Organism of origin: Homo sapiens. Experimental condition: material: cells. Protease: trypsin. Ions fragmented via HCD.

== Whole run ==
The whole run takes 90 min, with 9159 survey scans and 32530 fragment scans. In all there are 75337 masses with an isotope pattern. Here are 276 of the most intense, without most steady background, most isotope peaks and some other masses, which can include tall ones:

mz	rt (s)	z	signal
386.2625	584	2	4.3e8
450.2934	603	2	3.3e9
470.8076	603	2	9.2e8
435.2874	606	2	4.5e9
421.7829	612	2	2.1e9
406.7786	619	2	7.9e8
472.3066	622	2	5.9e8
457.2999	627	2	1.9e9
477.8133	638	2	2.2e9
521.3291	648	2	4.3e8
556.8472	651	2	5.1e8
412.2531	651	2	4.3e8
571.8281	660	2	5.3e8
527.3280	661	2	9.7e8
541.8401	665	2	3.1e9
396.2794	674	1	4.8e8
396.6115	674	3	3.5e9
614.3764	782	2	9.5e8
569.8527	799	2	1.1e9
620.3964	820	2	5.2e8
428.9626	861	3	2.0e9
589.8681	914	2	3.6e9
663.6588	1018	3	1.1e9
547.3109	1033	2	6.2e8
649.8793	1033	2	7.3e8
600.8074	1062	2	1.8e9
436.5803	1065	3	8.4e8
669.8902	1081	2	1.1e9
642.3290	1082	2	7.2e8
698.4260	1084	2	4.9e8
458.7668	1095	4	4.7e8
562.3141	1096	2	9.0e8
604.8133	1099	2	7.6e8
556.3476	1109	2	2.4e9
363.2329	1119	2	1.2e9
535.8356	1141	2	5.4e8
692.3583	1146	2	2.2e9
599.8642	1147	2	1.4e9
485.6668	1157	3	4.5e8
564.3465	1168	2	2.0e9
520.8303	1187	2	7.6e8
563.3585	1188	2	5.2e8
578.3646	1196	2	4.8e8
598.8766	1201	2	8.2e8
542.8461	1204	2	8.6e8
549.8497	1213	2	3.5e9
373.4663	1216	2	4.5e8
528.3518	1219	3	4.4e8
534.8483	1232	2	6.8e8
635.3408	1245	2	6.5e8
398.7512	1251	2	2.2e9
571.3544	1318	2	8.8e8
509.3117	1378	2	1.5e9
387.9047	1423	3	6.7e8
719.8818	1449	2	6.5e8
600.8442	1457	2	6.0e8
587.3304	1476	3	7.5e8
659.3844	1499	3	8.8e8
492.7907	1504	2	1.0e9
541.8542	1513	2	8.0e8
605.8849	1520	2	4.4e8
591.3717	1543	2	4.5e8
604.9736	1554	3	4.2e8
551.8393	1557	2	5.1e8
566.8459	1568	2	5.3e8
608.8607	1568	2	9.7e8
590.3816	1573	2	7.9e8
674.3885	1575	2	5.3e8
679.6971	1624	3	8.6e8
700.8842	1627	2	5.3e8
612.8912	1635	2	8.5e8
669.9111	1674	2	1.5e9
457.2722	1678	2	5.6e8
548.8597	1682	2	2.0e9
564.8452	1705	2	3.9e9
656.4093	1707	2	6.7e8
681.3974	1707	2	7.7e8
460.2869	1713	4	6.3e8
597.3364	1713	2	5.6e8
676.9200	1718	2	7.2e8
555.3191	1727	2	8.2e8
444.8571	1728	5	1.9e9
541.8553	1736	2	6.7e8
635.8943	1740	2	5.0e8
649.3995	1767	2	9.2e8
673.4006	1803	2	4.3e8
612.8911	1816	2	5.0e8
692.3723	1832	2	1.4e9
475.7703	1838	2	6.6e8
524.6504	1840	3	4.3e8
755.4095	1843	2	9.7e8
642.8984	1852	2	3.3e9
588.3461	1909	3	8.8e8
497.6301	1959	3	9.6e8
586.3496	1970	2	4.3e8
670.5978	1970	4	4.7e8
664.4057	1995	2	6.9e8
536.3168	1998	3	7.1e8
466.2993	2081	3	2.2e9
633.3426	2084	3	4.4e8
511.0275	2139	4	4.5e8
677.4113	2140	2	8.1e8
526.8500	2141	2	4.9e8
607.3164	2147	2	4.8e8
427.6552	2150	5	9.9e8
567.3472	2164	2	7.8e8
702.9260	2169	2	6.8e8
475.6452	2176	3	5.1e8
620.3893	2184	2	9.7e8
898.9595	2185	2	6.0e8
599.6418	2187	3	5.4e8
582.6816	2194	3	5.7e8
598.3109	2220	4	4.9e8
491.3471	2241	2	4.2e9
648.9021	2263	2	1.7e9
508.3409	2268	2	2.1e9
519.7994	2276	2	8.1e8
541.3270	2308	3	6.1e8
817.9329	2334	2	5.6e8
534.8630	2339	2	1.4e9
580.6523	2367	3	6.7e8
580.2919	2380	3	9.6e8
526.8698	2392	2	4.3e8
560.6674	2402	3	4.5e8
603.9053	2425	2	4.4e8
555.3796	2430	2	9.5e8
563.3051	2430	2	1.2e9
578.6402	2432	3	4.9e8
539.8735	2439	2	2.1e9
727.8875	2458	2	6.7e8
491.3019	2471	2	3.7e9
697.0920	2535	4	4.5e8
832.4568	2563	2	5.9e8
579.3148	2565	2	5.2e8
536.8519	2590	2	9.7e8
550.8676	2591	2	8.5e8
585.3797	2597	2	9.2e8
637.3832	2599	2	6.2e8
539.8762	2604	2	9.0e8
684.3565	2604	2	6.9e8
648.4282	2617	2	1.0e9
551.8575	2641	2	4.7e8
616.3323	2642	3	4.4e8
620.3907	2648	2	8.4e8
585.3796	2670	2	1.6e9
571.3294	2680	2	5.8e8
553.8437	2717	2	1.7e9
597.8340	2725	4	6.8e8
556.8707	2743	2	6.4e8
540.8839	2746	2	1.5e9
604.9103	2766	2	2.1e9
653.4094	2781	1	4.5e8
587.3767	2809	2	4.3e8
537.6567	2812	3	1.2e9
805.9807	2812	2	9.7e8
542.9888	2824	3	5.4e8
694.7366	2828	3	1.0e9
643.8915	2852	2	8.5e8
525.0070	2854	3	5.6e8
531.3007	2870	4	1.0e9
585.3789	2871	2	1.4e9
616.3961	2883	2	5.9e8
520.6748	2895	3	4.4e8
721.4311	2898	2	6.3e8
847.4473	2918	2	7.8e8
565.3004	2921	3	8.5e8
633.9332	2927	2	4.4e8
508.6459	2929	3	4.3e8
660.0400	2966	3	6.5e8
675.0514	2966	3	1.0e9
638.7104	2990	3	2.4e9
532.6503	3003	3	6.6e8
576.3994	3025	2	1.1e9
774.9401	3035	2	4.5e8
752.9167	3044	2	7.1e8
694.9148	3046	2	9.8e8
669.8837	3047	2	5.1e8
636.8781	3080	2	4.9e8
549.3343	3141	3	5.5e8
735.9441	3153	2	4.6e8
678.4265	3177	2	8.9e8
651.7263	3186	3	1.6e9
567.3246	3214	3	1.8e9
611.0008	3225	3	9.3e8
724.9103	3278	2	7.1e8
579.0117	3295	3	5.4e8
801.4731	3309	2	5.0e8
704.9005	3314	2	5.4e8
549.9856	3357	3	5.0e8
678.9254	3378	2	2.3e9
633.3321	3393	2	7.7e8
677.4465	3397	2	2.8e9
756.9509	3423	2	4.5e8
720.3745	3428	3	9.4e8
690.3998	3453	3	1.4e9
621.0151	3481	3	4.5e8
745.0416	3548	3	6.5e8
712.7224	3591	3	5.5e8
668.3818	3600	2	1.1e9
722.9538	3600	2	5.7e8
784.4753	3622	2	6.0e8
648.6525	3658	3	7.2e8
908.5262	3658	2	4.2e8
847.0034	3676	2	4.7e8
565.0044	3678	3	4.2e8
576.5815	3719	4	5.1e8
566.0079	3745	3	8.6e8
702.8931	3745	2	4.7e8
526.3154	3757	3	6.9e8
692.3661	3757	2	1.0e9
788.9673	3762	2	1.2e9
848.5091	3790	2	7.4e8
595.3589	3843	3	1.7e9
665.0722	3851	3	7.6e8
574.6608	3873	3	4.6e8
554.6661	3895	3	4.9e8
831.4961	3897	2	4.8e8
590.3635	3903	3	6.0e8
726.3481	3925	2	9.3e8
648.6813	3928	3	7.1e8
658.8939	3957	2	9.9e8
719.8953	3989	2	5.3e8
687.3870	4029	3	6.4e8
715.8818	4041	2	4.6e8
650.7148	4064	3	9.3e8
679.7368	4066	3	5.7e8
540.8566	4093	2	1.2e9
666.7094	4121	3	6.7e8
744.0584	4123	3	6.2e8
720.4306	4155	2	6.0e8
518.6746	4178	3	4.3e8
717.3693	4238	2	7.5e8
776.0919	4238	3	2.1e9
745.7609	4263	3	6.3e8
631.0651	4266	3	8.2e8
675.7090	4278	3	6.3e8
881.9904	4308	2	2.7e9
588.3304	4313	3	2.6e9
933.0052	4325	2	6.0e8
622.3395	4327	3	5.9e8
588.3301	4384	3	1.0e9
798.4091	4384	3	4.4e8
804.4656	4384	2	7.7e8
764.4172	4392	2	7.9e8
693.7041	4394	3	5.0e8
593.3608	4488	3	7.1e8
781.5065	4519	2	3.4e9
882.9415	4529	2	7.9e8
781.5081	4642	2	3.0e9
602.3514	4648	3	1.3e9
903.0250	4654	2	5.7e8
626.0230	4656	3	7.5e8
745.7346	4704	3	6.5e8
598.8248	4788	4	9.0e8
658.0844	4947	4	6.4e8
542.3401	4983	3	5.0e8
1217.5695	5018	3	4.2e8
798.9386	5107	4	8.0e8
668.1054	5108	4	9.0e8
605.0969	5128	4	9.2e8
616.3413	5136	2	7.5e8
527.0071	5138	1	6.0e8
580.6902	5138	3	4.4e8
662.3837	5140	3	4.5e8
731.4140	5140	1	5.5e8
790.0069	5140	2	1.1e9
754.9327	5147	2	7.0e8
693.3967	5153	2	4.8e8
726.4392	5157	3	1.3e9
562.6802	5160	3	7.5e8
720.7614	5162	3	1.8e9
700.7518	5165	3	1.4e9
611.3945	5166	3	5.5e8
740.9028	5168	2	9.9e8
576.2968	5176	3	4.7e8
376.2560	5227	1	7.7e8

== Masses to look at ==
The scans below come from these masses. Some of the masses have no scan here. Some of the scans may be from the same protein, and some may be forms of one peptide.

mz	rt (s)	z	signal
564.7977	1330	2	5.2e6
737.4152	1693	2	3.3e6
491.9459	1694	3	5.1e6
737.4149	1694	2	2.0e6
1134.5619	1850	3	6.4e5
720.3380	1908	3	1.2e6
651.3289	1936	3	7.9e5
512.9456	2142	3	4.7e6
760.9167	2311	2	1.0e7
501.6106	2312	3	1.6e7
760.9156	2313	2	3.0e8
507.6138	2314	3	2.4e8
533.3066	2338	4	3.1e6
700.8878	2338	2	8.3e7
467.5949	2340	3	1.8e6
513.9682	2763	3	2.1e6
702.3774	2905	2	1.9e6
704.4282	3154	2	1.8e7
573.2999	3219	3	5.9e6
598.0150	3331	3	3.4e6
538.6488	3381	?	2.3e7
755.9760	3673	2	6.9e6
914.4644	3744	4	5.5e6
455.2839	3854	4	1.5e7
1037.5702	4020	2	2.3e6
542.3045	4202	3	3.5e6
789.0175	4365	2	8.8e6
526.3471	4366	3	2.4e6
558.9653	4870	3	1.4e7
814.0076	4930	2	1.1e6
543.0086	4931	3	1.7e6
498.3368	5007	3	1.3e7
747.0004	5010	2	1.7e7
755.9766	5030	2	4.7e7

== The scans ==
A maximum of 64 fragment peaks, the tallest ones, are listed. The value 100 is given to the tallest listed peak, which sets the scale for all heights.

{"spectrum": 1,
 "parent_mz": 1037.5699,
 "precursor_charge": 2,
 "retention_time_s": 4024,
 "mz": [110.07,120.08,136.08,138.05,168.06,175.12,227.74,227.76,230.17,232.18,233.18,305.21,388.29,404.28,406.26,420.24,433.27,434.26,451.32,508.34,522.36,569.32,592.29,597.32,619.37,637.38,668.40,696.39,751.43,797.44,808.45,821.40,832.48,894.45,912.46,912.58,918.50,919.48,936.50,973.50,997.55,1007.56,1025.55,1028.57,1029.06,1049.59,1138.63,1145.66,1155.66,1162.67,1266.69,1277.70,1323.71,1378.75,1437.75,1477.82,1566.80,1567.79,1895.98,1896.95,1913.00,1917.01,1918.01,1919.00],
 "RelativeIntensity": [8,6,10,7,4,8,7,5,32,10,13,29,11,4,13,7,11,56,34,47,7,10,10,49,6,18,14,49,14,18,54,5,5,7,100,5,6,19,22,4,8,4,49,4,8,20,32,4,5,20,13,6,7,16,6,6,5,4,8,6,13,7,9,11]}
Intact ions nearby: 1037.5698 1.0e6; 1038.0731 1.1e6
Ion assignments:
  451.32 y(1)
  508.34 y(2)
  637.38 y(3)
  751.43 y(4)
  808.45 y(5)
  936.50 y(6)
  1049.59 y(7)
  1162.67 y(8)
  1277.70 y(9)
  1378.75 y(10)
  1477.82 y(11)
  434.26 b(1)
  597.32 b(2)
  696.39 b(3)
  797.44 b(4)
  912.46 b(5)
  1025.55 b(6)
  1138.63 b(7)
  1266.69 b(8)
  1323.71 b(9)
  1437.75 b(10)
  1566.80 b(11)
  619.37 y(3)-H2O
  918.50 y(6)-H2O
  919.48 y(6)-NH3
  894.45 b(5)-H2O
  406.26 a(1)
  569.32 a(2)
  668.40 a(3)
  997.55 a(6)
  1028.57 p-H2O 2+
  1029.06 p-NH3 2+
  136.08 imm. Y
  305.21 tag ion
Peptide candidates:
- [TMTpro]-EYVTDLLQGNEGK[TMTpro] | secure

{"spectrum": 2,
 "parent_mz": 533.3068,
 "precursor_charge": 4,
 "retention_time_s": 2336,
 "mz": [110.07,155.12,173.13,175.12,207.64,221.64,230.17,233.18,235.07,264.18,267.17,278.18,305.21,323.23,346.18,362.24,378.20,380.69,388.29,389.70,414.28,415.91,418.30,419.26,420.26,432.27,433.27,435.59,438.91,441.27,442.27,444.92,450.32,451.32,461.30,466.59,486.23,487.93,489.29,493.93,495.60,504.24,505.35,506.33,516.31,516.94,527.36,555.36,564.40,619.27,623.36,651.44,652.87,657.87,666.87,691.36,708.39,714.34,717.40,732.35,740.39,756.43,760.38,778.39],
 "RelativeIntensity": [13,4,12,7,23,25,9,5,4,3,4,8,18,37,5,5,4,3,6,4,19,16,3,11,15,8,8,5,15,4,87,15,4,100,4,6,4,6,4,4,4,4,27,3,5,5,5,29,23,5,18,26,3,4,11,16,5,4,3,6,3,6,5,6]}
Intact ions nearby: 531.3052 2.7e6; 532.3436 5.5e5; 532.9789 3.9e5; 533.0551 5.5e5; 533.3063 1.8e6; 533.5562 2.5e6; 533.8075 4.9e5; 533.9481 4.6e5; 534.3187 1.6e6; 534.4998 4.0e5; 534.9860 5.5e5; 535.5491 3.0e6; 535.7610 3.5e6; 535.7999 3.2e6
Ion assignments: none
Peptide candidates: no reliable match

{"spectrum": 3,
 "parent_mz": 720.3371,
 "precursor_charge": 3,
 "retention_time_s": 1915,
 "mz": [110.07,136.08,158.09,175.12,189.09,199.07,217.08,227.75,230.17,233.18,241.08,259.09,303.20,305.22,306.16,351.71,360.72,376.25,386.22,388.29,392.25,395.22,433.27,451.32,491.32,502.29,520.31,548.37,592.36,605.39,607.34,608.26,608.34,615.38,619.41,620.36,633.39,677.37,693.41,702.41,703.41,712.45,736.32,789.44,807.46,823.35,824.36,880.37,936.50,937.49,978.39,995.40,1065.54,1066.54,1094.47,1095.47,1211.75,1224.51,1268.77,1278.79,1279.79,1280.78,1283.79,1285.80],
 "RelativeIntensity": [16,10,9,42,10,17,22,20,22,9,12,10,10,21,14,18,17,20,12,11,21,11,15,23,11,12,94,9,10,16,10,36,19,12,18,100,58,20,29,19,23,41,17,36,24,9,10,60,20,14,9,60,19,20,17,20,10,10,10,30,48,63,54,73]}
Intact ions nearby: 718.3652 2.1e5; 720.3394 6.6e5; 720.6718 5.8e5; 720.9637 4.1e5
Ion assignments:
  175.12 y(1)
  306.16 y(2)
  608.26 y(5)
  736.32 y(6)
  823.35 y(7)
  880.37 y(8)
  995.40 y(9)
  1094.47 y(10)
  376.25 b(1)
  433.27 b(2)
  520.31 b(3)
  633.39 b(4)
  807.46 b(6)
  1065.54 b(8)
  158.09 y(1)-NH3
  502.29 b(3)-H2O
  615.38 b(4)-H2O
  702.41 b(5)-H2O
  789.44 b(6)-H2O
  605.39 a(4)
  305.22 tag ion
  1066.54 b(8) iso1
  1095.47 y(10) iso1
Peptide candidates:
- [TMTpro]-AGSISSEEVDGSQGNMMR | secure

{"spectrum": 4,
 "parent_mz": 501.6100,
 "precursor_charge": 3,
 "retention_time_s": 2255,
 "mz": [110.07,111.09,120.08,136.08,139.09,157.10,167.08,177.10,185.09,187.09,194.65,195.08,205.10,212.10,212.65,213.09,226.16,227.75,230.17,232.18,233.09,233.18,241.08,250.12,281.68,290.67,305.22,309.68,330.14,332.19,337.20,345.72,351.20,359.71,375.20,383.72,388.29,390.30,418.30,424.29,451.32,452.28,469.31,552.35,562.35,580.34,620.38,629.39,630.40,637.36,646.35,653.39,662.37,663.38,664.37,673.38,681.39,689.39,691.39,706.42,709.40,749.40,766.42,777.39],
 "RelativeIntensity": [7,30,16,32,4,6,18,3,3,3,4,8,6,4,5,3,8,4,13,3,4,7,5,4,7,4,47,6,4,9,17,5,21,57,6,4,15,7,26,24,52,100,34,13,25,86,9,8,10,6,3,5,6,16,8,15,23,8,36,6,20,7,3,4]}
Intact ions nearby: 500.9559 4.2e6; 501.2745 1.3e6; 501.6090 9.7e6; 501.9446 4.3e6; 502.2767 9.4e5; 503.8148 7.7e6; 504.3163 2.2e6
Ion assignments:
  451.32 y(1)
  226.16 y(1) 2+
  562.35 y(2)
  281.68 y(2) 2+
  691.39 y(3)
  452.28 b(1)
  580.34 b(2)
  681.39 b(3)
  673.38 y(3)-H2O
  663.38 b(3)-H2O
  424.29 a(1)
  552.35 a(2)
  653.39 a(3)
  205.10 internal-TM-CO
  213.09 internal-EE[Dehydrated]-CO
  233.09 internal-TM
  241.08 internal-EE[Dehydrated]
  120.08 imm. F
  305.22 tag ion
Peptide candidates:
- [TMTpro]-FQTMEE[Dehydrated]K[TMTpro] | favoured
- [TMTpro]-FQT[Dehydrated]MEEK[TMTpro] | outside chance
- [TMTpro]-FQTME[Dehydrated]EK[TMTpro] | outside chance

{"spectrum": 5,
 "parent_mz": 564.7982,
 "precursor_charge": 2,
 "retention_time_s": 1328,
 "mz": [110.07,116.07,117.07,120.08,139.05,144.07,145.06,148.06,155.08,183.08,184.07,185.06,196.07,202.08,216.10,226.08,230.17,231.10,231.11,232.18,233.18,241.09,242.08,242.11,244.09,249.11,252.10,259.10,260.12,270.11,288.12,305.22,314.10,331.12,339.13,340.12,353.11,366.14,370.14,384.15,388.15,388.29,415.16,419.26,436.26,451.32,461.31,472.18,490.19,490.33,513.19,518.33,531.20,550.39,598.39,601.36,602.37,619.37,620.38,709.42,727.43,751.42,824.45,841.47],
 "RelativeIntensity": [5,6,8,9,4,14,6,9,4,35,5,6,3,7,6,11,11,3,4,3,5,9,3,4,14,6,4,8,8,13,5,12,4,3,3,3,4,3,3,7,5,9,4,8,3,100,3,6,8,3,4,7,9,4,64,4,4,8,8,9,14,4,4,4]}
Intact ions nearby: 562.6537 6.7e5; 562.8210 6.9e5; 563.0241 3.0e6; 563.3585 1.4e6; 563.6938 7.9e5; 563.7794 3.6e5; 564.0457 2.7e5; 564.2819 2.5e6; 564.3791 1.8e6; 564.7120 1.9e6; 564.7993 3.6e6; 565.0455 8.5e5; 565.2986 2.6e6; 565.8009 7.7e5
Ion assignments:
  451.32 y(1)
  598.39 y(2)
  727.43 y(3)
  841.47 y(4)
  144.07 b(1)
  288.12 b(3)
  531.20 b(5)
  709.42 y(3)-H2O
  824.45 y(4)-NH3
  183.08 b(2)-H2O
  270.11 b(3)-H2O
  384.15 b(4)-H2O
  513.19 b(5)-H2O
  116.07 a(1)
  260.12 a(3)
  117.07 internal-GS-CO
  145.06 internal-GS
  184.07 internal-SN-H2O
  202.08 internal-SN
  216.10 internal-NE-CO
  226.08 internal-NE-H2O
  241.09 internal-GSN-H2O
  244.09 internal-NE
  259.10 internal-GSN
  331.12 internal-SNE
  388.15 internal-GSNE
  120.08 imm. F
  305.22 tag ion
Peptide candidates:
- [Acetyl]-TGSNEFK[TMTpro] | secure

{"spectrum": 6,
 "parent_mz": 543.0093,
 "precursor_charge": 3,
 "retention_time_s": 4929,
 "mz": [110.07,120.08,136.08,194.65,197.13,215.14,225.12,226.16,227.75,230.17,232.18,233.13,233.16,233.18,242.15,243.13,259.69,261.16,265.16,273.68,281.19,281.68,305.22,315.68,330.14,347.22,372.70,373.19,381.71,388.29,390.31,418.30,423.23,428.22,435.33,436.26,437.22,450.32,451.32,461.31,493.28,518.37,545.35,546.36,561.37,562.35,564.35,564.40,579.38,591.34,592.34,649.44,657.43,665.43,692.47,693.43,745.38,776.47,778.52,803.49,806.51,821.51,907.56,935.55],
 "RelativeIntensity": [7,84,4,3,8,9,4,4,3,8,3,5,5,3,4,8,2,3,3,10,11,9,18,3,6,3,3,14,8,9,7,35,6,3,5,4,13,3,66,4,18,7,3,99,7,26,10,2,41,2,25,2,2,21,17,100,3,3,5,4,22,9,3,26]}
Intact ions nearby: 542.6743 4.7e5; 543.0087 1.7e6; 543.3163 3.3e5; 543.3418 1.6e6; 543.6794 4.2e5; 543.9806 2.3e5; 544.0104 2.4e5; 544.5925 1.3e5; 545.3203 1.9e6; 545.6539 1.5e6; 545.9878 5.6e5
Ion assignments:
  451.32 y(1)
  226.16 y(1) 2+
  579.38 y(2)
  692.47 y(3)
  821.51 y(4)
  418.30 b(1)
  546.36 b(2)
  693.43 b(3)
  806.51 b(4)
  935.55 b(5)
  561.37 y(2)-H2O
  562.35 y(2)-NH3
  281.68 y(2)-NH3 2+
  803.49 y(4)-H2O
  390.31 a(1)
  518.37 a(2)
  665.43 a(3)
  778.52 a(4)
  907.56 a(5)
  215.14 internal-LE-CO
  225.12 internal-LE-H2O
  233.16 internal-FL-CO
  242.15 internal-LQ
  243.13 internal-LE
  261.16 internal-FL
  120.08 imm. F
  305.22 tag ion
Peptide candidates:
- [TMTpro]-LQFLELQK[TMTpro] | secure

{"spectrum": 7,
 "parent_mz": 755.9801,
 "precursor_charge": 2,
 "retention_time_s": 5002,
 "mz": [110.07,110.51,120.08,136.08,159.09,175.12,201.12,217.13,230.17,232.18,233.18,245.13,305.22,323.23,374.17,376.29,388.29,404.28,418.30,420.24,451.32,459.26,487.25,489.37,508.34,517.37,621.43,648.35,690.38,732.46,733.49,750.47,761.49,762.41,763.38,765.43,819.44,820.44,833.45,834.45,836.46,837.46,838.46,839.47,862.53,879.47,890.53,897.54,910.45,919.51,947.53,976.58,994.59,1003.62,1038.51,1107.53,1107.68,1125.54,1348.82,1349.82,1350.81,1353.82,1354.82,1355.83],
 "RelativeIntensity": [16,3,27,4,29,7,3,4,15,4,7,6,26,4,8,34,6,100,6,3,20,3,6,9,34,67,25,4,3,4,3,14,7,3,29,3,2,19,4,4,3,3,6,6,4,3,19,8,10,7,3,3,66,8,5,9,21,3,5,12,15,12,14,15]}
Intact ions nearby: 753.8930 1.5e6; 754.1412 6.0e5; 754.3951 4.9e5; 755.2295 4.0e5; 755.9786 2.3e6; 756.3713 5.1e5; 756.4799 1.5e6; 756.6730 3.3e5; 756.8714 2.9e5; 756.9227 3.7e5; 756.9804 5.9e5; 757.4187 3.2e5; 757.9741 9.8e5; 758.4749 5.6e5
Ion assignments:
  451.32 y(1)
  508.34 y(2)
  621.43 y(3)
  750.47 y(4)
  897.54 y(5)
  994.59 y(6)
  1107.68 y(7)
  404.28 b(1)
  517.37 b(2)
  761.49 b(4)
  890.53 b(5)
  1003.62 b(6)
  732.46 y(4)-H2O
  976.58 y(6)-H2O
  376.29 a(1)
  489.37 a(2)
  733.49 a(4)
  862.53 a(5)
  217.13 internal-PF-CO
  245.13 internal-PF
  374.17 internal-PFE
  487.25 internal-LPFE
  120.08 imm. F
  305.22 tag ion
Peptide candidates:
- [TMTpro]-VLPFELGK[TMTpro] | secure

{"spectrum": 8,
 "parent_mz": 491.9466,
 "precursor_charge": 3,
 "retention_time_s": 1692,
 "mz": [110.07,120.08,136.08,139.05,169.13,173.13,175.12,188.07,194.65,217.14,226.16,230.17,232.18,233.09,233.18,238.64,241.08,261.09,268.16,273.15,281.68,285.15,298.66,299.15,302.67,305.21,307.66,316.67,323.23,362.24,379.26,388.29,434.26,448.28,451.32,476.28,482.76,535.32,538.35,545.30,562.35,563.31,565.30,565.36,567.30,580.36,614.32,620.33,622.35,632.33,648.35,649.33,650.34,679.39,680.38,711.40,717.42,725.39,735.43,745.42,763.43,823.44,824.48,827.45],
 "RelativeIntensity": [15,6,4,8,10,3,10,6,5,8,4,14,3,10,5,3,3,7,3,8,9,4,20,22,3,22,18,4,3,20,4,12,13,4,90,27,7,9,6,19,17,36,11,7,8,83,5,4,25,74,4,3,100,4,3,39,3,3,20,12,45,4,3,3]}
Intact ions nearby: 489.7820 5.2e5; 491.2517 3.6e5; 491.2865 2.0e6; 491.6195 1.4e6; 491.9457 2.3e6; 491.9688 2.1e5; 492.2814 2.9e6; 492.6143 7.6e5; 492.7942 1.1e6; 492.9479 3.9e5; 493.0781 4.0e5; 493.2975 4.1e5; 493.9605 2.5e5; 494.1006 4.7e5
Ion assignments:
  451.32 y(1)
  226.16 y(1) 2+
  580.36 y(2)
  711.40 y(3)
  824.48 y(4)
  362.24 b(1)
  476.28 b(2)
  563.31 b(3)
  650.34 b(4)
  763.43 b(5)
  562.35 y(2)-H2O
  281.68 y(2)-H2O 2+
  545.30 b(3)-H2O
  632.33 b(4)-H2O
  745.42 b(5)-H2O
  448.28 a(2)
  535.32 a(3)
  622.35 a(4)
  735.43 a(5)
  233.09 internal-ME-CO
  261.09 internal-ME
  305.21 tag ion
Peptide candidates:
- [TMTpro]-GNSSLMEK[TMTpro] | secure

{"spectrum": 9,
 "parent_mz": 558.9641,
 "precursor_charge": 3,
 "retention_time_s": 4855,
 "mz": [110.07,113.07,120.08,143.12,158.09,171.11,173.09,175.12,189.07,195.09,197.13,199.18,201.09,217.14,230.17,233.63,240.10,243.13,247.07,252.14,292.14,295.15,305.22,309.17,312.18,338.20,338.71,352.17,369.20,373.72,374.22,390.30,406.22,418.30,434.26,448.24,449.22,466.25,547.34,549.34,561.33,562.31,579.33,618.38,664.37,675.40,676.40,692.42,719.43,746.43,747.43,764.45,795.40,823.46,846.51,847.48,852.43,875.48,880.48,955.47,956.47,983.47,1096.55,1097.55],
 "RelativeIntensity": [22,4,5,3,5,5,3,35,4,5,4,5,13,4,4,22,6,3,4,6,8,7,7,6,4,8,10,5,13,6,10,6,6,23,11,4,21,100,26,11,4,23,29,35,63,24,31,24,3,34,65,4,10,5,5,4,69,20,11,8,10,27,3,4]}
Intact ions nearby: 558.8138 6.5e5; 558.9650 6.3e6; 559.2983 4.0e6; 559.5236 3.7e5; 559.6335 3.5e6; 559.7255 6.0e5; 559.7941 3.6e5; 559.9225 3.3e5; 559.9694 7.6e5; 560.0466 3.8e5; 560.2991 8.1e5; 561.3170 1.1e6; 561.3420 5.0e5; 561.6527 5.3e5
Ion assignments:
  175.12 y(1)
  312.18 y(2)
  369.20 y(3)
  466.25 y(4)
  233.63 y(4) 2+
  579.33 y(5)
  692.42 y(6)
  823.46 y(7)
  880.48 y(8)
  418.30 b(1)
  549.34 b(2)
  664.37 b(3)
  795.40 b(4)
  852.43 b(5)
  983.47 b(6)
  1096.55 b(7)
  158.09 y(1)-NH3
  295.15 y(2)-NH3
  352.17 y(3)-NH3
  448.24 y(4)-H2O
  449.22 y(4)-NH3
  562.31 y(5)-NH3
  675.40 y(6)-NH3
  338.20 y(6)-NH3 2+
  390.30 a(1)
  955.47 a(6)
  189.07 internal-MG
  195.09 internal-GH
  247.07 internal-MD
  292.14 internal-PGH
  110.07 imm. H
  305.22 tag ion
  956.47 a(6) iso1
  1097.55 b(7) iso1
Peptide candidates:
- [TMTpro]-LMDMGMLLPGHR | secure

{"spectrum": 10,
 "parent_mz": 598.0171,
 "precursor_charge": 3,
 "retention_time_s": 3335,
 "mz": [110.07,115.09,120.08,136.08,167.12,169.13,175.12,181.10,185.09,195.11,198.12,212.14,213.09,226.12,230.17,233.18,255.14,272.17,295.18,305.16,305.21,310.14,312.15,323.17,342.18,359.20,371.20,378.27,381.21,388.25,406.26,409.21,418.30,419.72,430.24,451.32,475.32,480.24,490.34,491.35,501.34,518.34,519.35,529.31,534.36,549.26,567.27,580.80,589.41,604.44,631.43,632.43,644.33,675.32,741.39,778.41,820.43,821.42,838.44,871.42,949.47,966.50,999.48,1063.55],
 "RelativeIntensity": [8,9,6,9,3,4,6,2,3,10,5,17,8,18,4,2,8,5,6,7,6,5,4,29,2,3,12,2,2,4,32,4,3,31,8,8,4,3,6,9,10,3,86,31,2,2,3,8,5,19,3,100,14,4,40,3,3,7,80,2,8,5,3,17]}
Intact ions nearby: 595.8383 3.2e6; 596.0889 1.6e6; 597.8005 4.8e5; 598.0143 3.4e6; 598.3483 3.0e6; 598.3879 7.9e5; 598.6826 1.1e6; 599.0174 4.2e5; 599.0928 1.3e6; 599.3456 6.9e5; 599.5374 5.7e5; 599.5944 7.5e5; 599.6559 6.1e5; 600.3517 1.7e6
Ion assignments:
  175.12 y(1)
  272.17 y(2)
  359.20 y(3)
  430.24 y(4)
  529.31 y(5)
  644.33 y(6)
  741.39 y(7)
  371.20 y(7) 2+
  838.44 y(8)
  419.72 y(8) 2+
  966.50 y(9)
  1063.55 y(10)
  580.80 y(11) 2+
  406.26 b(1)
  519.35 b(2)
  632.43 b(3)
  255.14 y(2)-NH3
  342.18 y(3)-NH3
  820.43 y(8)-H2O
  821.42 y(8)-NH3
  949.47 y(9)-NH3
  501.34 b(2)-H2O
  378.27 a(1)
  491.35 a(2)
  604.44 a(3)
  167.12 internal-PP-CO
  185.09 internal-SP
  195.11 internal-PP
  198.12 internal-PQ-CO
  213.09 internal-PD
  226.12 internal-PQ
  310.14 internal-PPD
  312.15 internal-PDV
  323.17 internal-PPQ
  409.21 internal-PPDV
  480.24 internal-PPDVA
  567.27 internal-PPDVAS
  305.21 tag ion
Peptide candidates:
- [TMTpro]-TLIPPQPPDVASPR | secure

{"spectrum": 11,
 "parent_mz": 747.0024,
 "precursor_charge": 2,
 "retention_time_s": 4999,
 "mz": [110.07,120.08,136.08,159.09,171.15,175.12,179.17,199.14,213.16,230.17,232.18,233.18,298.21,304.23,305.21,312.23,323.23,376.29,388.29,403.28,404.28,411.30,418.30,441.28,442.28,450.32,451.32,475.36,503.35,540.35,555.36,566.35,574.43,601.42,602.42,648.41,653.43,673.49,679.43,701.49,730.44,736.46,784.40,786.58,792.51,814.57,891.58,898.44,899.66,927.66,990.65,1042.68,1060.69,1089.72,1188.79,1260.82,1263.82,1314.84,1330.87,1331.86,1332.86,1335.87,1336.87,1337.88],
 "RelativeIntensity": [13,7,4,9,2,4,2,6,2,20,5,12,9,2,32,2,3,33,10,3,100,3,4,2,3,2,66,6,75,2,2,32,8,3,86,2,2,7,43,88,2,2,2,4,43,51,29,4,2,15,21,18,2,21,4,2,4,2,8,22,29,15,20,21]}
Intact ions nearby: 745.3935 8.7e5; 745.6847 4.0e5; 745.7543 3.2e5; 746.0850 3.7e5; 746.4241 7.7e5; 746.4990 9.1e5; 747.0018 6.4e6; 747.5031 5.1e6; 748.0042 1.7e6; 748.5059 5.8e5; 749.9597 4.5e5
Ion assignments:
  451.32 y(1)
  566.35 y(2)
  679.43 y(3)
  792.51 y(4)
  891.58 y(5)
  990.65 y(6)
  1089.72 y(7)
  404.28 b(1)
  503.35 b(2)
  602.42 b(3)
  701.49 b(4)
  814.57 b(5)
  927.66 b(6)
  1042.68 b(7)
  376.29 a(1)
  475.36 a(2)
  574.43 a(3)
  673.49 a(4)
  786.58 a(5)
  899.66 a(6)
  171.15 internal-VV-CO
  199.14 internal-VV
  213.16 internal-VI
  298.21 internal-VVV
  312.23 internal-VVI
  411.30 internal-VVVI
  305.21 tag ion
Peptide candidates:
- [TMTpro]-VVVVILDK[TMTpro] | secure

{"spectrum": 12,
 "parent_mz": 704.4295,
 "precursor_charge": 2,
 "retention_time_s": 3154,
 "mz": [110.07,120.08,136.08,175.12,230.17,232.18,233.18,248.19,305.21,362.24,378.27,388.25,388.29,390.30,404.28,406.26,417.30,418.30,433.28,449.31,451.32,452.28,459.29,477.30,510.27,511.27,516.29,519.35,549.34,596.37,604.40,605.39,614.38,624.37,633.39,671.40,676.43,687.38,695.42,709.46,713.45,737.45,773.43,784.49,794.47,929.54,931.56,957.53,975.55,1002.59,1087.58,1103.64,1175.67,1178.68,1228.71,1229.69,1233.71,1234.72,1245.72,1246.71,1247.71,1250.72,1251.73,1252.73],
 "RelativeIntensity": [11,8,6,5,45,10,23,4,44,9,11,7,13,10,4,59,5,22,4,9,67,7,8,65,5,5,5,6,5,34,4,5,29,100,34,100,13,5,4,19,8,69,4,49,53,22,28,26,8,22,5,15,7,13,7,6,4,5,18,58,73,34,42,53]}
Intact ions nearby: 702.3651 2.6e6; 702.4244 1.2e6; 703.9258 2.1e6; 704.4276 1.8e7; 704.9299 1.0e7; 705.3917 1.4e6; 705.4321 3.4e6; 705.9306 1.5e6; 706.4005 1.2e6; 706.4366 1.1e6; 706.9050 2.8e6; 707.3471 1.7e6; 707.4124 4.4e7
Ion assignments:
  451.32 y(1)
  614.38 y(2)
  671.40 y(3)
  784.49 y(4)
  931.56 y(5)
  1002.59 y(6)
  406.26 b(1)
  477.30 b(2)
  624.37 b(3)
  737.45 b(4)
  794.47 b(5)
  957.53 b(6)
  459.29 b(2)-H2O
  378.27 a(1)
  449.31 a(2)
  596.37 a(3)
  709.46 a(4)
  929.54 a(6)
  695.42 p-H2O 2+
  120.08 imm. F
  136.08 imm. Y
  305.21 tag ion
Peptide candidates:
- [TMTpro]-TAFLGYK[TMTpro] | secure

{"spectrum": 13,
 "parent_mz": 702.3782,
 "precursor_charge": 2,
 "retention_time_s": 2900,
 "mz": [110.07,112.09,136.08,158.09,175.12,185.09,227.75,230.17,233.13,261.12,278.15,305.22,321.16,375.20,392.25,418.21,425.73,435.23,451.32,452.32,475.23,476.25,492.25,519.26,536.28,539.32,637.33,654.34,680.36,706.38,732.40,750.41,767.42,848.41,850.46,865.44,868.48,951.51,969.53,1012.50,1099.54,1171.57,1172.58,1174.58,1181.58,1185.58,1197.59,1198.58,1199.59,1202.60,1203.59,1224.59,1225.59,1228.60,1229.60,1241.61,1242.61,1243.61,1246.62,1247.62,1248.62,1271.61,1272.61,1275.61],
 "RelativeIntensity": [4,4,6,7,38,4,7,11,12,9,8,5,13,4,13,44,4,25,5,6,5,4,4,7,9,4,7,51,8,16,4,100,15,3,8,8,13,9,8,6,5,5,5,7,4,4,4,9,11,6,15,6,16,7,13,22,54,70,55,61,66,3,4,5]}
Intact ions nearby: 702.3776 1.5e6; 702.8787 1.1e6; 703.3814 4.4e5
Ion assignments:
  175.12 y(1)
  435.23 y(3)
  536.28 y(4)
  637.33 y(5)
  750.41 y(6)
  865.44 y(7)
  1012.50 y(8)
  392.25 b(1)
  539.32 b(2)
  654.34 b(3)
  767.42 b(4)
  868.48 b(5)
  969.53 b(6)
  158.09 y(1)-NH3
  321.16 y(2)-NH3
  418.21 y(3)-NH3
  519.26 y(4)-NH3
  732.40 y(6)-H2O
  848.41 y(7)-NH3
  850.46 b(5)-H2O
  951.51 b(6)-H2O
  233.13 internal-PY-CO
  261.12 internal-PY
  112.09 imm. R-NH3
  136.08 imm. Y
  305.22 tag ion
Peptide candidates:
- [TMTpro]-SFDLTTPYR | secure

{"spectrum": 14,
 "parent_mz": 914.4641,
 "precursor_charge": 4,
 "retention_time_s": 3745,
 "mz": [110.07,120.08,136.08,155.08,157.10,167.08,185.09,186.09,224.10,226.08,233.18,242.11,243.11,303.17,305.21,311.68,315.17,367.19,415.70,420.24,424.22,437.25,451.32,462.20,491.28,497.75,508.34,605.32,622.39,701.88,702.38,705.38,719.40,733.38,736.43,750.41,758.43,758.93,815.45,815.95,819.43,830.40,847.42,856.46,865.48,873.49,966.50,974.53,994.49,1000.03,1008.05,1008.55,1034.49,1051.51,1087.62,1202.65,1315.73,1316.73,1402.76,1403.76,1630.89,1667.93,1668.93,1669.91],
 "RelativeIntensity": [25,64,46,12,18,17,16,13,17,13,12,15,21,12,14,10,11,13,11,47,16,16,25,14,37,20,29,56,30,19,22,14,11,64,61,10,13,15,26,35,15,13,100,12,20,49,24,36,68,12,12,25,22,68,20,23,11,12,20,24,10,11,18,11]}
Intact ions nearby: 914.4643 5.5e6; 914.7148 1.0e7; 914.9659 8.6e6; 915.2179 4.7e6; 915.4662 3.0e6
Ion assignments:
  451.32 y(1)
  508.34 y(2)
  622.39 y(3)
  736.43 y(4)
  873.49 y(5)
  437.25 y(5) 2+
  974.53 y(6)
  1087.62 y(7)
  1202.65 y(8)
  1315.73 y(9)
  1402.76 y(10)
  701.88 y(10) 2+
  758.43 y(11) 2+
  815.45 y(12) 2+
  1008.05 y(16) 2+
  420.24 b(1)
  491.28 b(2)
  605.32 b(3)
  733.38 b(4)
  847.42 b(5)
  994.49 b(6)
  1051.51 b(7)
  719.40 y(4)-NH3
  856.46 y(5)-NH3
  830.40 b(5)-NH3
  1034.49 b(7)-NH3
  705.38 a(4)
  819.43 a(5)
  966.50 a(6)
  155.08 internal-GP
  157.10 internal-PS-CO
  167.08 internal-PS-H2O
  185.09 internal-PS
  186.09 internal-AN
  224.10 internal-GPS-H2O
  242.11 internal-GPS
  243.11 internal-NQ
  315.17 internal-TVN
  462.20 internal-PSYN
  110.07 imm. H
  120.08 imm. F
  136.08 imm. Y
  305.21 tag ion
  702.38 y(10) 2+ iso1
  758.93 y(11) 2+ iso1
  815.95 y(12) 2+ iso1
  1008.55 y(16) 2+ iso1
  1316.73 y(9) iso1
  1403.76 y(10) iso1
Peptide candidates:
- [TMTpro]-DANQNFGPSYNQGQTVNLSLDLTHNNGK[TMTpro] | secure

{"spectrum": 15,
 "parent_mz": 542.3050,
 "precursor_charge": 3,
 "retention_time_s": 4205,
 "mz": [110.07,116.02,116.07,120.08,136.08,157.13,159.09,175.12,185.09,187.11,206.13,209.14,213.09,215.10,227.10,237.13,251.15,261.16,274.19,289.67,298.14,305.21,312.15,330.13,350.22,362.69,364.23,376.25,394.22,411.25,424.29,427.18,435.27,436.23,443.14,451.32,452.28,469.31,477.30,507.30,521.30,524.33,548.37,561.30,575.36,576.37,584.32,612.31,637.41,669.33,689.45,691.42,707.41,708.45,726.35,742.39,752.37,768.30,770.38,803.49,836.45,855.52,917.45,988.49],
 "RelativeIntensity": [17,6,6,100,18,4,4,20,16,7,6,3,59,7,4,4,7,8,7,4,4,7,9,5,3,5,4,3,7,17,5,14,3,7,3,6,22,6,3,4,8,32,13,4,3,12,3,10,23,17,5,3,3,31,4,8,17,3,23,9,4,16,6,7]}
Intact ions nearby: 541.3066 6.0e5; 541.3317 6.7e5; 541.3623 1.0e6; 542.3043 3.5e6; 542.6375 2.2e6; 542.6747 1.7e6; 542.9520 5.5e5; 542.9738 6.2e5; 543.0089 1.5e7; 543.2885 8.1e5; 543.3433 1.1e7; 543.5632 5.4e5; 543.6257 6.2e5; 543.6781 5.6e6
Ion assignments:
  175.12 y(1)
  274.19 y(2)
  411.25 y(3)
  206.13 y(3) 2+
  524.33 y(4)
  637.41 y(5)
  708.45 y(6)
  855.52 y(7)
  452.28 b(1)
  612.31 b(2)
  669.33 b(3)
  770.38 b(4)
  917.45 b(5)
  988.49 b(6)
  394.22 y(3)-NH3
  691.42 y(6)-NH3
  752.37 b(4)-H2O
  424.29 a(1)
  584.32 a(2)
  742.39 a(4)
  209.14 internal-HV-CO
  237.13 internal-HV
  251.15 internal-LH
  350.22 internal-LHV
  364.23 internal-ILH
  435.27 internal-AILH
  110.07 imm. H
  120.08 imm. F
  305.21 tag ion
Peptide candidates:
- [TMTpro]-FC[Carbamidomethyl]GTFAILHVR | secure

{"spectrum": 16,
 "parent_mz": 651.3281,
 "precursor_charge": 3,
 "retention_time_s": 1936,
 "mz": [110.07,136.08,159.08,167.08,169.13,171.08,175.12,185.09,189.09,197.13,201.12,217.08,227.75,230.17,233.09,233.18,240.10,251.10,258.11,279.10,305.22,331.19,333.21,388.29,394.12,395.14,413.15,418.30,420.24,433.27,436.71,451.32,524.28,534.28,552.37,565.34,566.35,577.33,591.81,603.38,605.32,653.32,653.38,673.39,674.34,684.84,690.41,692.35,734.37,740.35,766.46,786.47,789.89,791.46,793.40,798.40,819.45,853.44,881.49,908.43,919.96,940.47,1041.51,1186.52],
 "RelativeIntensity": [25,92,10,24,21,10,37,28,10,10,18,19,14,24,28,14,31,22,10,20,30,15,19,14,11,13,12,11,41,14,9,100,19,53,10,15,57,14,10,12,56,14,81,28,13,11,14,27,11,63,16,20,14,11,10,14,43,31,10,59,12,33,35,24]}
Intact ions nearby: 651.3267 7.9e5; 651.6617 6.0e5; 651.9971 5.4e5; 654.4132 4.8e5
Ion assignments:
  451.32 y(1)
  566.35 y(2)
  653.38 y(3)
  766.46 y(4)
  881.49 y(5)
  420.24 b(1)
  534.28 b(2)
  605.32 b(3)
  692.35 b(4)
  793.40 b(5)
  908.43 b(6)
  1186.52 b(8)
  577.33 a(3)
  159.08 internal-AS
  171.08 internal-ST-H2O
  189.09 internal-ST
  201.12 internal-LS
  217.08 internal-TD
  251.10 internal-DY-CO
  279.10 internal-DY
  394.12 internal-DYD
  136.08 imm. Y
  305.22 tag ion
Peptide candidates:
- [TMTpro]-N[Deamidated]NASTDYDLSDK[TMTpro] | probable

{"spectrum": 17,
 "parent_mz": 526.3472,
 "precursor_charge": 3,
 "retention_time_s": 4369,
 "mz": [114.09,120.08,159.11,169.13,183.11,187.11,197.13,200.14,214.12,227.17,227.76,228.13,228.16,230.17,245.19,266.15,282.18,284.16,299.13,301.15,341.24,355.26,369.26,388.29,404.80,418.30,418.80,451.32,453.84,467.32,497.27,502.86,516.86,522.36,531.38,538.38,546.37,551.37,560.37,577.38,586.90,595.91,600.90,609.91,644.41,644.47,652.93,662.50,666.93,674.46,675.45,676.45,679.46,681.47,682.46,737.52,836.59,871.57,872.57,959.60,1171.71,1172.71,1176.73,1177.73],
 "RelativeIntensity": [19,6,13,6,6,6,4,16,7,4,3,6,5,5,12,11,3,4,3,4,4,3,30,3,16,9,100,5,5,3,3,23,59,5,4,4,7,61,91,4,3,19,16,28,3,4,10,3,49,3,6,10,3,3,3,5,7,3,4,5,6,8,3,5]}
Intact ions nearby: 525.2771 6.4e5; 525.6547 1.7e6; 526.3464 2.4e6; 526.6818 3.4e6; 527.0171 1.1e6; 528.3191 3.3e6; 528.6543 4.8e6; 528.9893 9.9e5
Ion assignments:
  245.19 y(2)
  737.52 b(1)
  369.26 b(1) 2+
  560.37 b(5) 2+
  609.91 b(6) 2+
  666.93 b(7) 2+
  114.09 y(1)-H2O
  227.17 y(2)-H2O
  551.37 b(5)-H2O 2+
  600.90 b(6)-H2O 2+
Peptide candidates:
- [TMTpro]-K[TMTpro]PTAIVNII | probable

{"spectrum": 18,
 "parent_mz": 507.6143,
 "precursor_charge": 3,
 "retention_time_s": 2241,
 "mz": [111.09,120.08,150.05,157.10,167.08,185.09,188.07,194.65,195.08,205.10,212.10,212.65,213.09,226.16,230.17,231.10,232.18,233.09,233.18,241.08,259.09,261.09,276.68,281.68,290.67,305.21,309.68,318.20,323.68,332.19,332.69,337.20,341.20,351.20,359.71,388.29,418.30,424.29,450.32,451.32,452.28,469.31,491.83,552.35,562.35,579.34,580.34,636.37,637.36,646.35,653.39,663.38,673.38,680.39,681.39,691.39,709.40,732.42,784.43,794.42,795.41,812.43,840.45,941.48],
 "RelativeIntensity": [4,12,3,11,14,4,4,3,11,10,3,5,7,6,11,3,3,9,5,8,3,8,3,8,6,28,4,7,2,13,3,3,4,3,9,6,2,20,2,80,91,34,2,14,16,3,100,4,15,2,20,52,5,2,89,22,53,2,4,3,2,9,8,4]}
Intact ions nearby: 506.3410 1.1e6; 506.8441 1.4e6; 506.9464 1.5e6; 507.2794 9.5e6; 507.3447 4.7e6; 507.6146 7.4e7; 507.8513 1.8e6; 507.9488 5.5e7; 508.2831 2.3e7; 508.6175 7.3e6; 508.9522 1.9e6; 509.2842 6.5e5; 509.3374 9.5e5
Ion assignments:
  451.32 y(1)
  226.16 y(1) 2+
  709.40 y(3)
  840.45 y(4)
  452.28 b(1)
  580.34 b(2)
  681.39 b(3)
  812.43 b(4)
  941.48 b(5)
  562.35 y(2)-H2O
  281.68 y(2)-H2O 2+
  691.39 y(3)-H2O
  663.38 b(3)-H2O
  794.42 b(4)-H2O
  795.41 b(4)-NH3
  424.29 a(1)
  552.35 a(2)
  653.39 a(3)
  784.43 a(4)
  205.10 internal-TM-CO
  231.10 internal-EE-CO
  233.09 internal-TM
  241.08 internal-EE-H2O
  259.09 internal-EE
  261.09 internal-ME
  120.08 imm. F
  305.21 tag ion
Peptide candidates:
- [TMTpro]-FQTMEEK[TMTpro] | secure

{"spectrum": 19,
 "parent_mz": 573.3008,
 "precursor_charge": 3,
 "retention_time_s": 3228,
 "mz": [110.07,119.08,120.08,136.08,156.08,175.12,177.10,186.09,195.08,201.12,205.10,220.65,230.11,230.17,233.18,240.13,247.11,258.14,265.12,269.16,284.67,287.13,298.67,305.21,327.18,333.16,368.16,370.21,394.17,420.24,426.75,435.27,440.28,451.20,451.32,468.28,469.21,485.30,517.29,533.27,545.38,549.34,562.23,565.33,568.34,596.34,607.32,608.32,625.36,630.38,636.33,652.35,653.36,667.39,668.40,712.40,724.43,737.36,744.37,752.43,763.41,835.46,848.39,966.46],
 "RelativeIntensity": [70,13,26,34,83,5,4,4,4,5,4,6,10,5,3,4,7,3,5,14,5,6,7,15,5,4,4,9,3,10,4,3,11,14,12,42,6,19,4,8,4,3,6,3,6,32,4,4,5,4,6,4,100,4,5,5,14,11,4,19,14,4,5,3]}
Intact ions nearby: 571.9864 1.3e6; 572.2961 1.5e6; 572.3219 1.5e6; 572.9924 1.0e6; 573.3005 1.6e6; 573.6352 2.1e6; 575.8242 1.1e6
Ion assignments:
  156.08 y(1)
  269.16 y(2)
  370.21 y(3)
  533.27 y(4)
  737.36 y(6)
  966.46 y(8)
  468.28 b(1)
  596.34 b(2)
  653.36 b(3)
  752.43 b(4)
  848.39 y(7)-NH3
  636.33 b(3)-NH3
  835.46 b(5)-H2O
  440.28 a(1)
  568.34 a(2)
  625.36 a(3)
  724.43 a(4)
  177.10 internal-GF-CO
  186.09 internal-QG
  201.12 internal-VT
  205.10 internal-GF
  230.11 internal-TQ
  240.13 internal-GVT-H2O
  247.11 internal-YT-H2O
  258.14 internal-GVT
  265.12 internal-YT
  287.13 internal-TQG
  333.16 internal-QGF
  368.16 internal-GFY
  469.21 internal-GFYT
  110.07 imm. H
  120.08 imm. F
  136.08 imm. Y
  305.21 tag ion
Peptide candidates:
- [TMTpro]-YQGVTQGFYTIH | secure

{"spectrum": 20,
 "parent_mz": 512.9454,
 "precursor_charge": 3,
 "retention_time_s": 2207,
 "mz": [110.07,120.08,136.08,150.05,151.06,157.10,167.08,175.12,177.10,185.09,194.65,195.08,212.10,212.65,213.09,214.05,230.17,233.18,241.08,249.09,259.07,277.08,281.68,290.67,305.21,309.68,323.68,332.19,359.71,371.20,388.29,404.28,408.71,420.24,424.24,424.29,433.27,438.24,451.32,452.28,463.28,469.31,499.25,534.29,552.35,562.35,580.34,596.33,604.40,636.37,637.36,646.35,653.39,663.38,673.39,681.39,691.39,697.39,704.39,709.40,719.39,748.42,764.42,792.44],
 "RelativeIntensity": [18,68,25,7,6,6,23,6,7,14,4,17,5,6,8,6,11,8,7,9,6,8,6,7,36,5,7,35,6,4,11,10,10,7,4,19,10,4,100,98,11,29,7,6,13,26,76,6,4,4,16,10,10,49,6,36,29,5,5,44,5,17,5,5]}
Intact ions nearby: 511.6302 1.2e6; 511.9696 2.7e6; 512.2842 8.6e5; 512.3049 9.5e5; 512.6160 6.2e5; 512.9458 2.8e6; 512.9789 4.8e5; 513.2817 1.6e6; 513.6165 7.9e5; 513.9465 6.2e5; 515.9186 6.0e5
Against scan 18, the neutral mass is about 15.99 Da heavier. The peaks in common include that scan's b(1), b(2), b(3), y(1) and y(3).
Ion assignments:
  451.32 y(1)
  709.40 y(3)
  452.28 b(1)
  580.34 b(2)
  681.39 b(3)
  562.35 y(2)-H2O
  281.68 y(2)-H2O 2+
  691.39 y(3)-H2O
  792.44 y(4)-CH4SO
  663.38 b(3)-H2O
  764.42 b(4)-CH4SO
  424.29 a(1)
  552.35 a(2)
  653.39 a(3)
  249.09 internal-TM[Oxidation]
  259.07 internal-M[Oxidation]E-H2O
  277.08 internal-M[Oxidation]E
  120.08 imm. F
  305.21 tag ion
Peptide candidates:
- [TMTpro]-FQTM[Oxidation]EEK[TMTpro] | secure

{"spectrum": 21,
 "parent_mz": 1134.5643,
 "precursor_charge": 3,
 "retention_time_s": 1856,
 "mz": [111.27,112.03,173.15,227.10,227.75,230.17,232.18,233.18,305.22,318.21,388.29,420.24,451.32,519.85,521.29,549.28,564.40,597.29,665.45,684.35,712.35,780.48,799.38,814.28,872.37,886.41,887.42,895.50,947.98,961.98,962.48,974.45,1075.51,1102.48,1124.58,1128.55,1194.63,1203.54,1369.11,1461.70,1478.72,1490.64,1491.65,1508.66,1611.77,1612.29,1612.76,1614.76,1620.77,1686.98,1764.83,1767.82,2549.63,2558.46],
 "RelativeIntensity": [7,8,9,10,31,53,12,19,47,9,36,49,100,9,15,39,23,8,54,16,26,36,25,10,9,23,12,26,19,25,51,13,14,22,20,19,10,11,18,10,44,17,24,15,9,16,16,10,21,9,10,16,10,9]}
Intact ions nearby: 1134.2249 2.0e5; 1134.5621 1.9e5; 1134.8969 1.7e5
Ion assignments:
  451.32 y(1)
  564.40 y(2)
  665.45 y(3)
  780.48 y(4)
  895.50 y(5)
  1124.58 y(7)
  1478.72 y(10)
  420.24 b(1)
  549.28 b(2)
  712.35 b(3)
  799.38 b(4)
  886.41 b(5)
  1102.48 b(7)
  1203.54 b(8)
  1490.64 b(11)
  961.98 b(12) 2+
  1461.70 y(10)-NH3
  521.29 a(2)
  684.35 a(3)
  1128.55 p-NH3 3+
  227.10 internal-PE
  305.22 tag ion
  962.48 b(12) 2+ iso1
  1491.65 b(11) iso1
Peptide candidates:
- [TMTpro]-DEYSSSETTGEK[TMTpro]PEQNDDDTIK[TMTpro] with an M+1 precursor | secure

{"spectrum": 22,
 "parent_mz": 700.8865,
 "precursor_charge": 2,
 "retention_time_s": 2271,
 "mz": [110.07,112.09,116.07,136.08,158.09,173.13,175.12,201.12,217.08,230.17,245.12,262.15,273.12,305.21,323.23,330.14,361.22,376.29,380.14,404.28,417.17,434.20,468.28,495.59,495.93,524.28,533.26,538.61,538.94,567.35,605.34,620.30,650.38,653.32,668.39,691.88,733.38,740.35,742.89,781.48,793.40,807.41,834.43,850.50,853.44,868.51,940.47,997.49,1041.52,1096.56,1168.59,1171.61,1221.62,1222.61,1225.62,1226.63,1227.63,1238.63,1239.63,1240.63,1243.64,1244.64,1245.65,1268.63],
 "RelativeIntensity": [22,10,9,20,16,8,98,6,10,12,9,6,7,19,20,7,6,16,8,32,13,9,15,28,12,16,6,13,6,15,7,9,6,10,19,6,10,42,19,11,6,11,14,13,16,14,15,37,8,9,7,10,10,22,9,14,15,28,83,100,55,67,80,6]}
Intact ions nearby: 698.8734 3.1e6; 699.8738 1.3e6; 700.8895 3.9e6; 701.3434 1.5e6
Ion assignments:
  175.12 y(1)
  434.20 y(4)
  533.26 y(5)
  620.30 y(6)
  733.38 y(7)
  834.43 y(8)
  997.49 y(9)
  404.28 b(1)
  567.35 b(2)
  668.39 b(3)
  781.48 b(4)
  868.51 b(5)
  158.09 y(1)-NH3
  273.12 y(2)-NH3
  330.14 y(3)-NH3
  417.17 y(4)-NH3
  650.38 b(3)-H2O
  850.50 b(5)-H2O
  376.29 a(1)
  691.88 p-H2O 2+
  112.09 imm. R-NH3
  136.08 imm. Y
  305.21 tag ion
Peptide candidates:
- [TMTpro]-VYTLSVSGDR | secure

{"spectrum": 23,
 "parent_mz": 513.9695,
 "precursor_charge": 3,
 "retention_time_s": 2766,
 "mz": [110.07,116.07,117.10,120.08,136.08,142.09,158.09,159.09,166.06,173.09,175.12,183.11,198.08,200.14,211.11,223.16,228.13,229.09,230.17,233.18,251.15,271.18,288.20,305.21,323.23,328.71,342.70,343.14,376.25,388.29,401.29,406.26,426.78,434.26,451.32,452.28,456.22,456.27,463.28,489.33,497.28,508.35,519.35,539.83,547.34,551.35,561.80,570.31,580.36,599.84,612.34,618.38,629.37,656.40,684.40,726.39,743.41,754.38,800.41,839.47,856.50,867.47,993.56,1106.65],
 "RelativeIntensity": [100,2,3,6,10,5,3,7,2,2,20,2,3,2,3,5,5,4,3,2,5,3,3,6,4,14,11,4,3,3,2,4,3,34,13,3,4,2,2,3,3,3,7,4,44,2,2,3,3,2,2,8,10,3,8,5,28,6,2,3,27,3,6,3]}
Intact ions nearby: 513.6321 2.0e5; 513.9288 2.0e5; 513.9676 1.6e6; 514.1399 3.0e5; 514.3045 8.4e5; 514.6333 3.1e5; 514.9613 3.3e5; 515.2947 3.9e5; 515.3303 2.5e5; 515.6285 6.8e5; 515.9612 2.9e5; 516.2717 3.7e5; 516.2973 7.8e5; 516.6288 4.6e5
Ion assignments:
  175.12 y(1)
  288.20 y(2)
  401.29 y(3)
  629.37 y(5)
  743.41 y(6)
  856.50 y(7)
  993.56 y(8)
  497.28 y(8) 2+
  434.26 b(1)
  547.34 b(2)
  684.40 b(3)
  342.70 b(3) 2+
  456.27 b(5) 2+
  570.31 b(7) 2+
  158.09 y(1)-NH3
  271.18 y(2)-NH3
  612.34 y(5)-NH3
  726.39 y(6)-NH3
  839.47 y(7)-NH3
  561.80 b(7)-NH3 2+
  406.26 a(1)
  519.35 a(2)
  656.40 a(3)
  200.14 internal-LN-CO
  223.16 internal-LH-CO
  228.13 internal-LN
  229.09 internal-NN
  251.15 internal-LH
  343.14 internal-NNN
  456.22 internal-LNNN
  110.07 imm. H
  305.21 tag ion
Peptide candidates:
- [TMTpro]-ELHLNNNLLR | secure

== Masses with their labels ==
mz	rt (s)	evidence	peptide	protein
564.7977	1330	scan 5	[Acetyl]-TGSNEFK[TMTpro]	BUB3
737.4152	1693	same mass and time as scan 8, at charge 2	[TMTpro]-GNSSLMEK[TMTpro]	BOD1L1
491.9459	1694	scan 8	[TMTpro]-GNSSLMEK[TMTpro]	BOD1L1
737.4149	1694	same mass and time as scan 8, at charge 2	[TMTpro]-GNSSLMEK[TMTpro]	BOD1L1
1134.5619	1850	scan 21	[TMTpro]-DEYSSSETTGEK[TMTpro]PEQNDDDTIK[TMTpro] with an M+1 precursor	BOD1L1
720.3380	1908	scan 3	[TMTpro]-AGSISSEEVDGSQGNMMR	BOD1L1
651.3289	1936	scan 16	[TMTpro]-N[Deamidated]NASTDYDLSDK[TMTpro]	RPL3
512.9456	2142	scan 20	[TMTpro]-FQTM[Oxidation]EEK[TMTpro]	RPL3
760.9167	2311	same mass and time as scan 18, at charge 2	[TMTpro]-FQTMEEK[TMTpro]	RPL3
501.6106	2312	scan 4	[TMTpro]-FQTMEE[Dehydrated]K[TMTpro] (site uncertain)	RPL3
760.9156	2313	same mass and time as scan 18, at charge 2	[TMTpro]-FQTMEEK[TMTpro]	RPL3
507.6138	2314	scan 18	[TMTpro]-FQTMEEK[TMTpro]	RPL3
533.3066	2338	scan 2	unknown	-
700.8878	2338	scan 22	[TMTpro]-VYTLSVSGDR	BUB3
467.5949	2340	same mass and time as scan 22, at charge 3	[TMTpro]-VYTLSVSGDR	BUB3
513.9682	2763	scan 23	[TMTpro]-ELHLNNNLLR	CNOT6
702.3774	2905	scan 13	[TMTpro]-SFDLTTPYR	ARAP1
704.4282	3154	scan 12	[TMTpro]-TAFLGYK[TMTpro]	RPL3 (or a close relative)
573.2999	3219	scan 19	[TMTpro]-YQGVTQGFYTIH	WDR26
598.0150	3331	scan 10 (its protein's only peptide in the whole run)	[TMTpro]-TLIPPQPPDVASPR	SAP130 (rests on one peptide)
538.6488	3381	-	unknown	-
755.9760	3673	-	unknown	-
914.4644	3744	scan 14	[TMTpro]-DANQNFGPSYNQGQTVNLSLDLTHNNGK[TMTpro]	ARHGAP12
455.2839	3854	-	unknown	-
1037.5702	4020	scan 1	[TMTpro]-EYVTDLLQGNEGK[TMTpro]	TRIP4
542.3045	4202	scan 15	[TMTpro]-FC[Carbamidomethyl]GTFAILHVR	PGM2L1
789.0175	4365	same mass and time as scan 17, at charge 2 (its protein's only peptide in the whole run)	[TMTpro]-K[TMTpro]PTAIVNII	ZNF365 (rests on one peptide)
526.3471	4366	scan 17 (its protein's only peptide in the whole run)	[TMTpro]-K[TMTpro]PTAIVNII	ZNF365 (rests on one peptide)
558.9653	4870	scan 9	[TMTpro]-LMDMGMLLPGHR	ARAP1
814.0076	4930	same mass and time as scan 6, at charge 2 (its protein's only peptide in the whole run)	[TMTpro]-LQFLELQK[TMTpro]	RINT1 (rests on one peptide)
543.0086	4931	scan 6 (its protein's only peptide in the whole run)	[TMTpro]-LQFLELQK[TMTpro]	RINT1 (rests on one peptide)
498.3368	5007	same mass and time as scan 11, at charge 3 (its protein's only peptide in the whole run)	[TMTpro]-VVVVILDK[TMTpro]	MAD2L2 (rests on one peptide)
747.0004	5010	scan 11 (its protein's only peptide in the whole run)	[TMTpro]-VVVVILDK[TMTpro]	MAD2L2 (rests on one peptide)
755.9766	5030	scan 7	[TMTpro]-VLPFELGK[TMTpro]	CNOT6

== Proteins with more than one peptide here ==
- Scans 3, 8 and 21: 3 peptides of Biorientation of chromosomes in cell division protein 1-like 1 (BOD1L1, Q8NFC6). These scans cover residues 1057-1064, 1699-1716 and 2840-2861 of its 3051 residues.
- Scans 4, 12, 16, 18 and 20: 3 peptides of Large ribosomal subunit protein uL3 (RPL3, P39023). These scans cover residues 44-50, 301-312 and 379-385 of its 403 residues. 1 of the peptides could also come from a close relative.
- Scans 5 and 22: 2 peptides of Mitotic checkpoint protein BUB3 (BUB3, O43684). These scans cover residues 2-8 and 140-149 of its 328 residues.
- Scans 7 and 23: 2 peptides of CCR4-NOT transcription complex subunit 6 (CNOT6, Q9ULM6). These scans cover residues 101-118 of its 557 residues.
- Scans 9 and 13: 2 peptides of Arf-GAP with Rho-GAP domain, ANK repeat and PH domain-containing protein 1 (ARAP1, Q96P48). These scans cover residues 46-57 and 497-505 of its 1450 residues.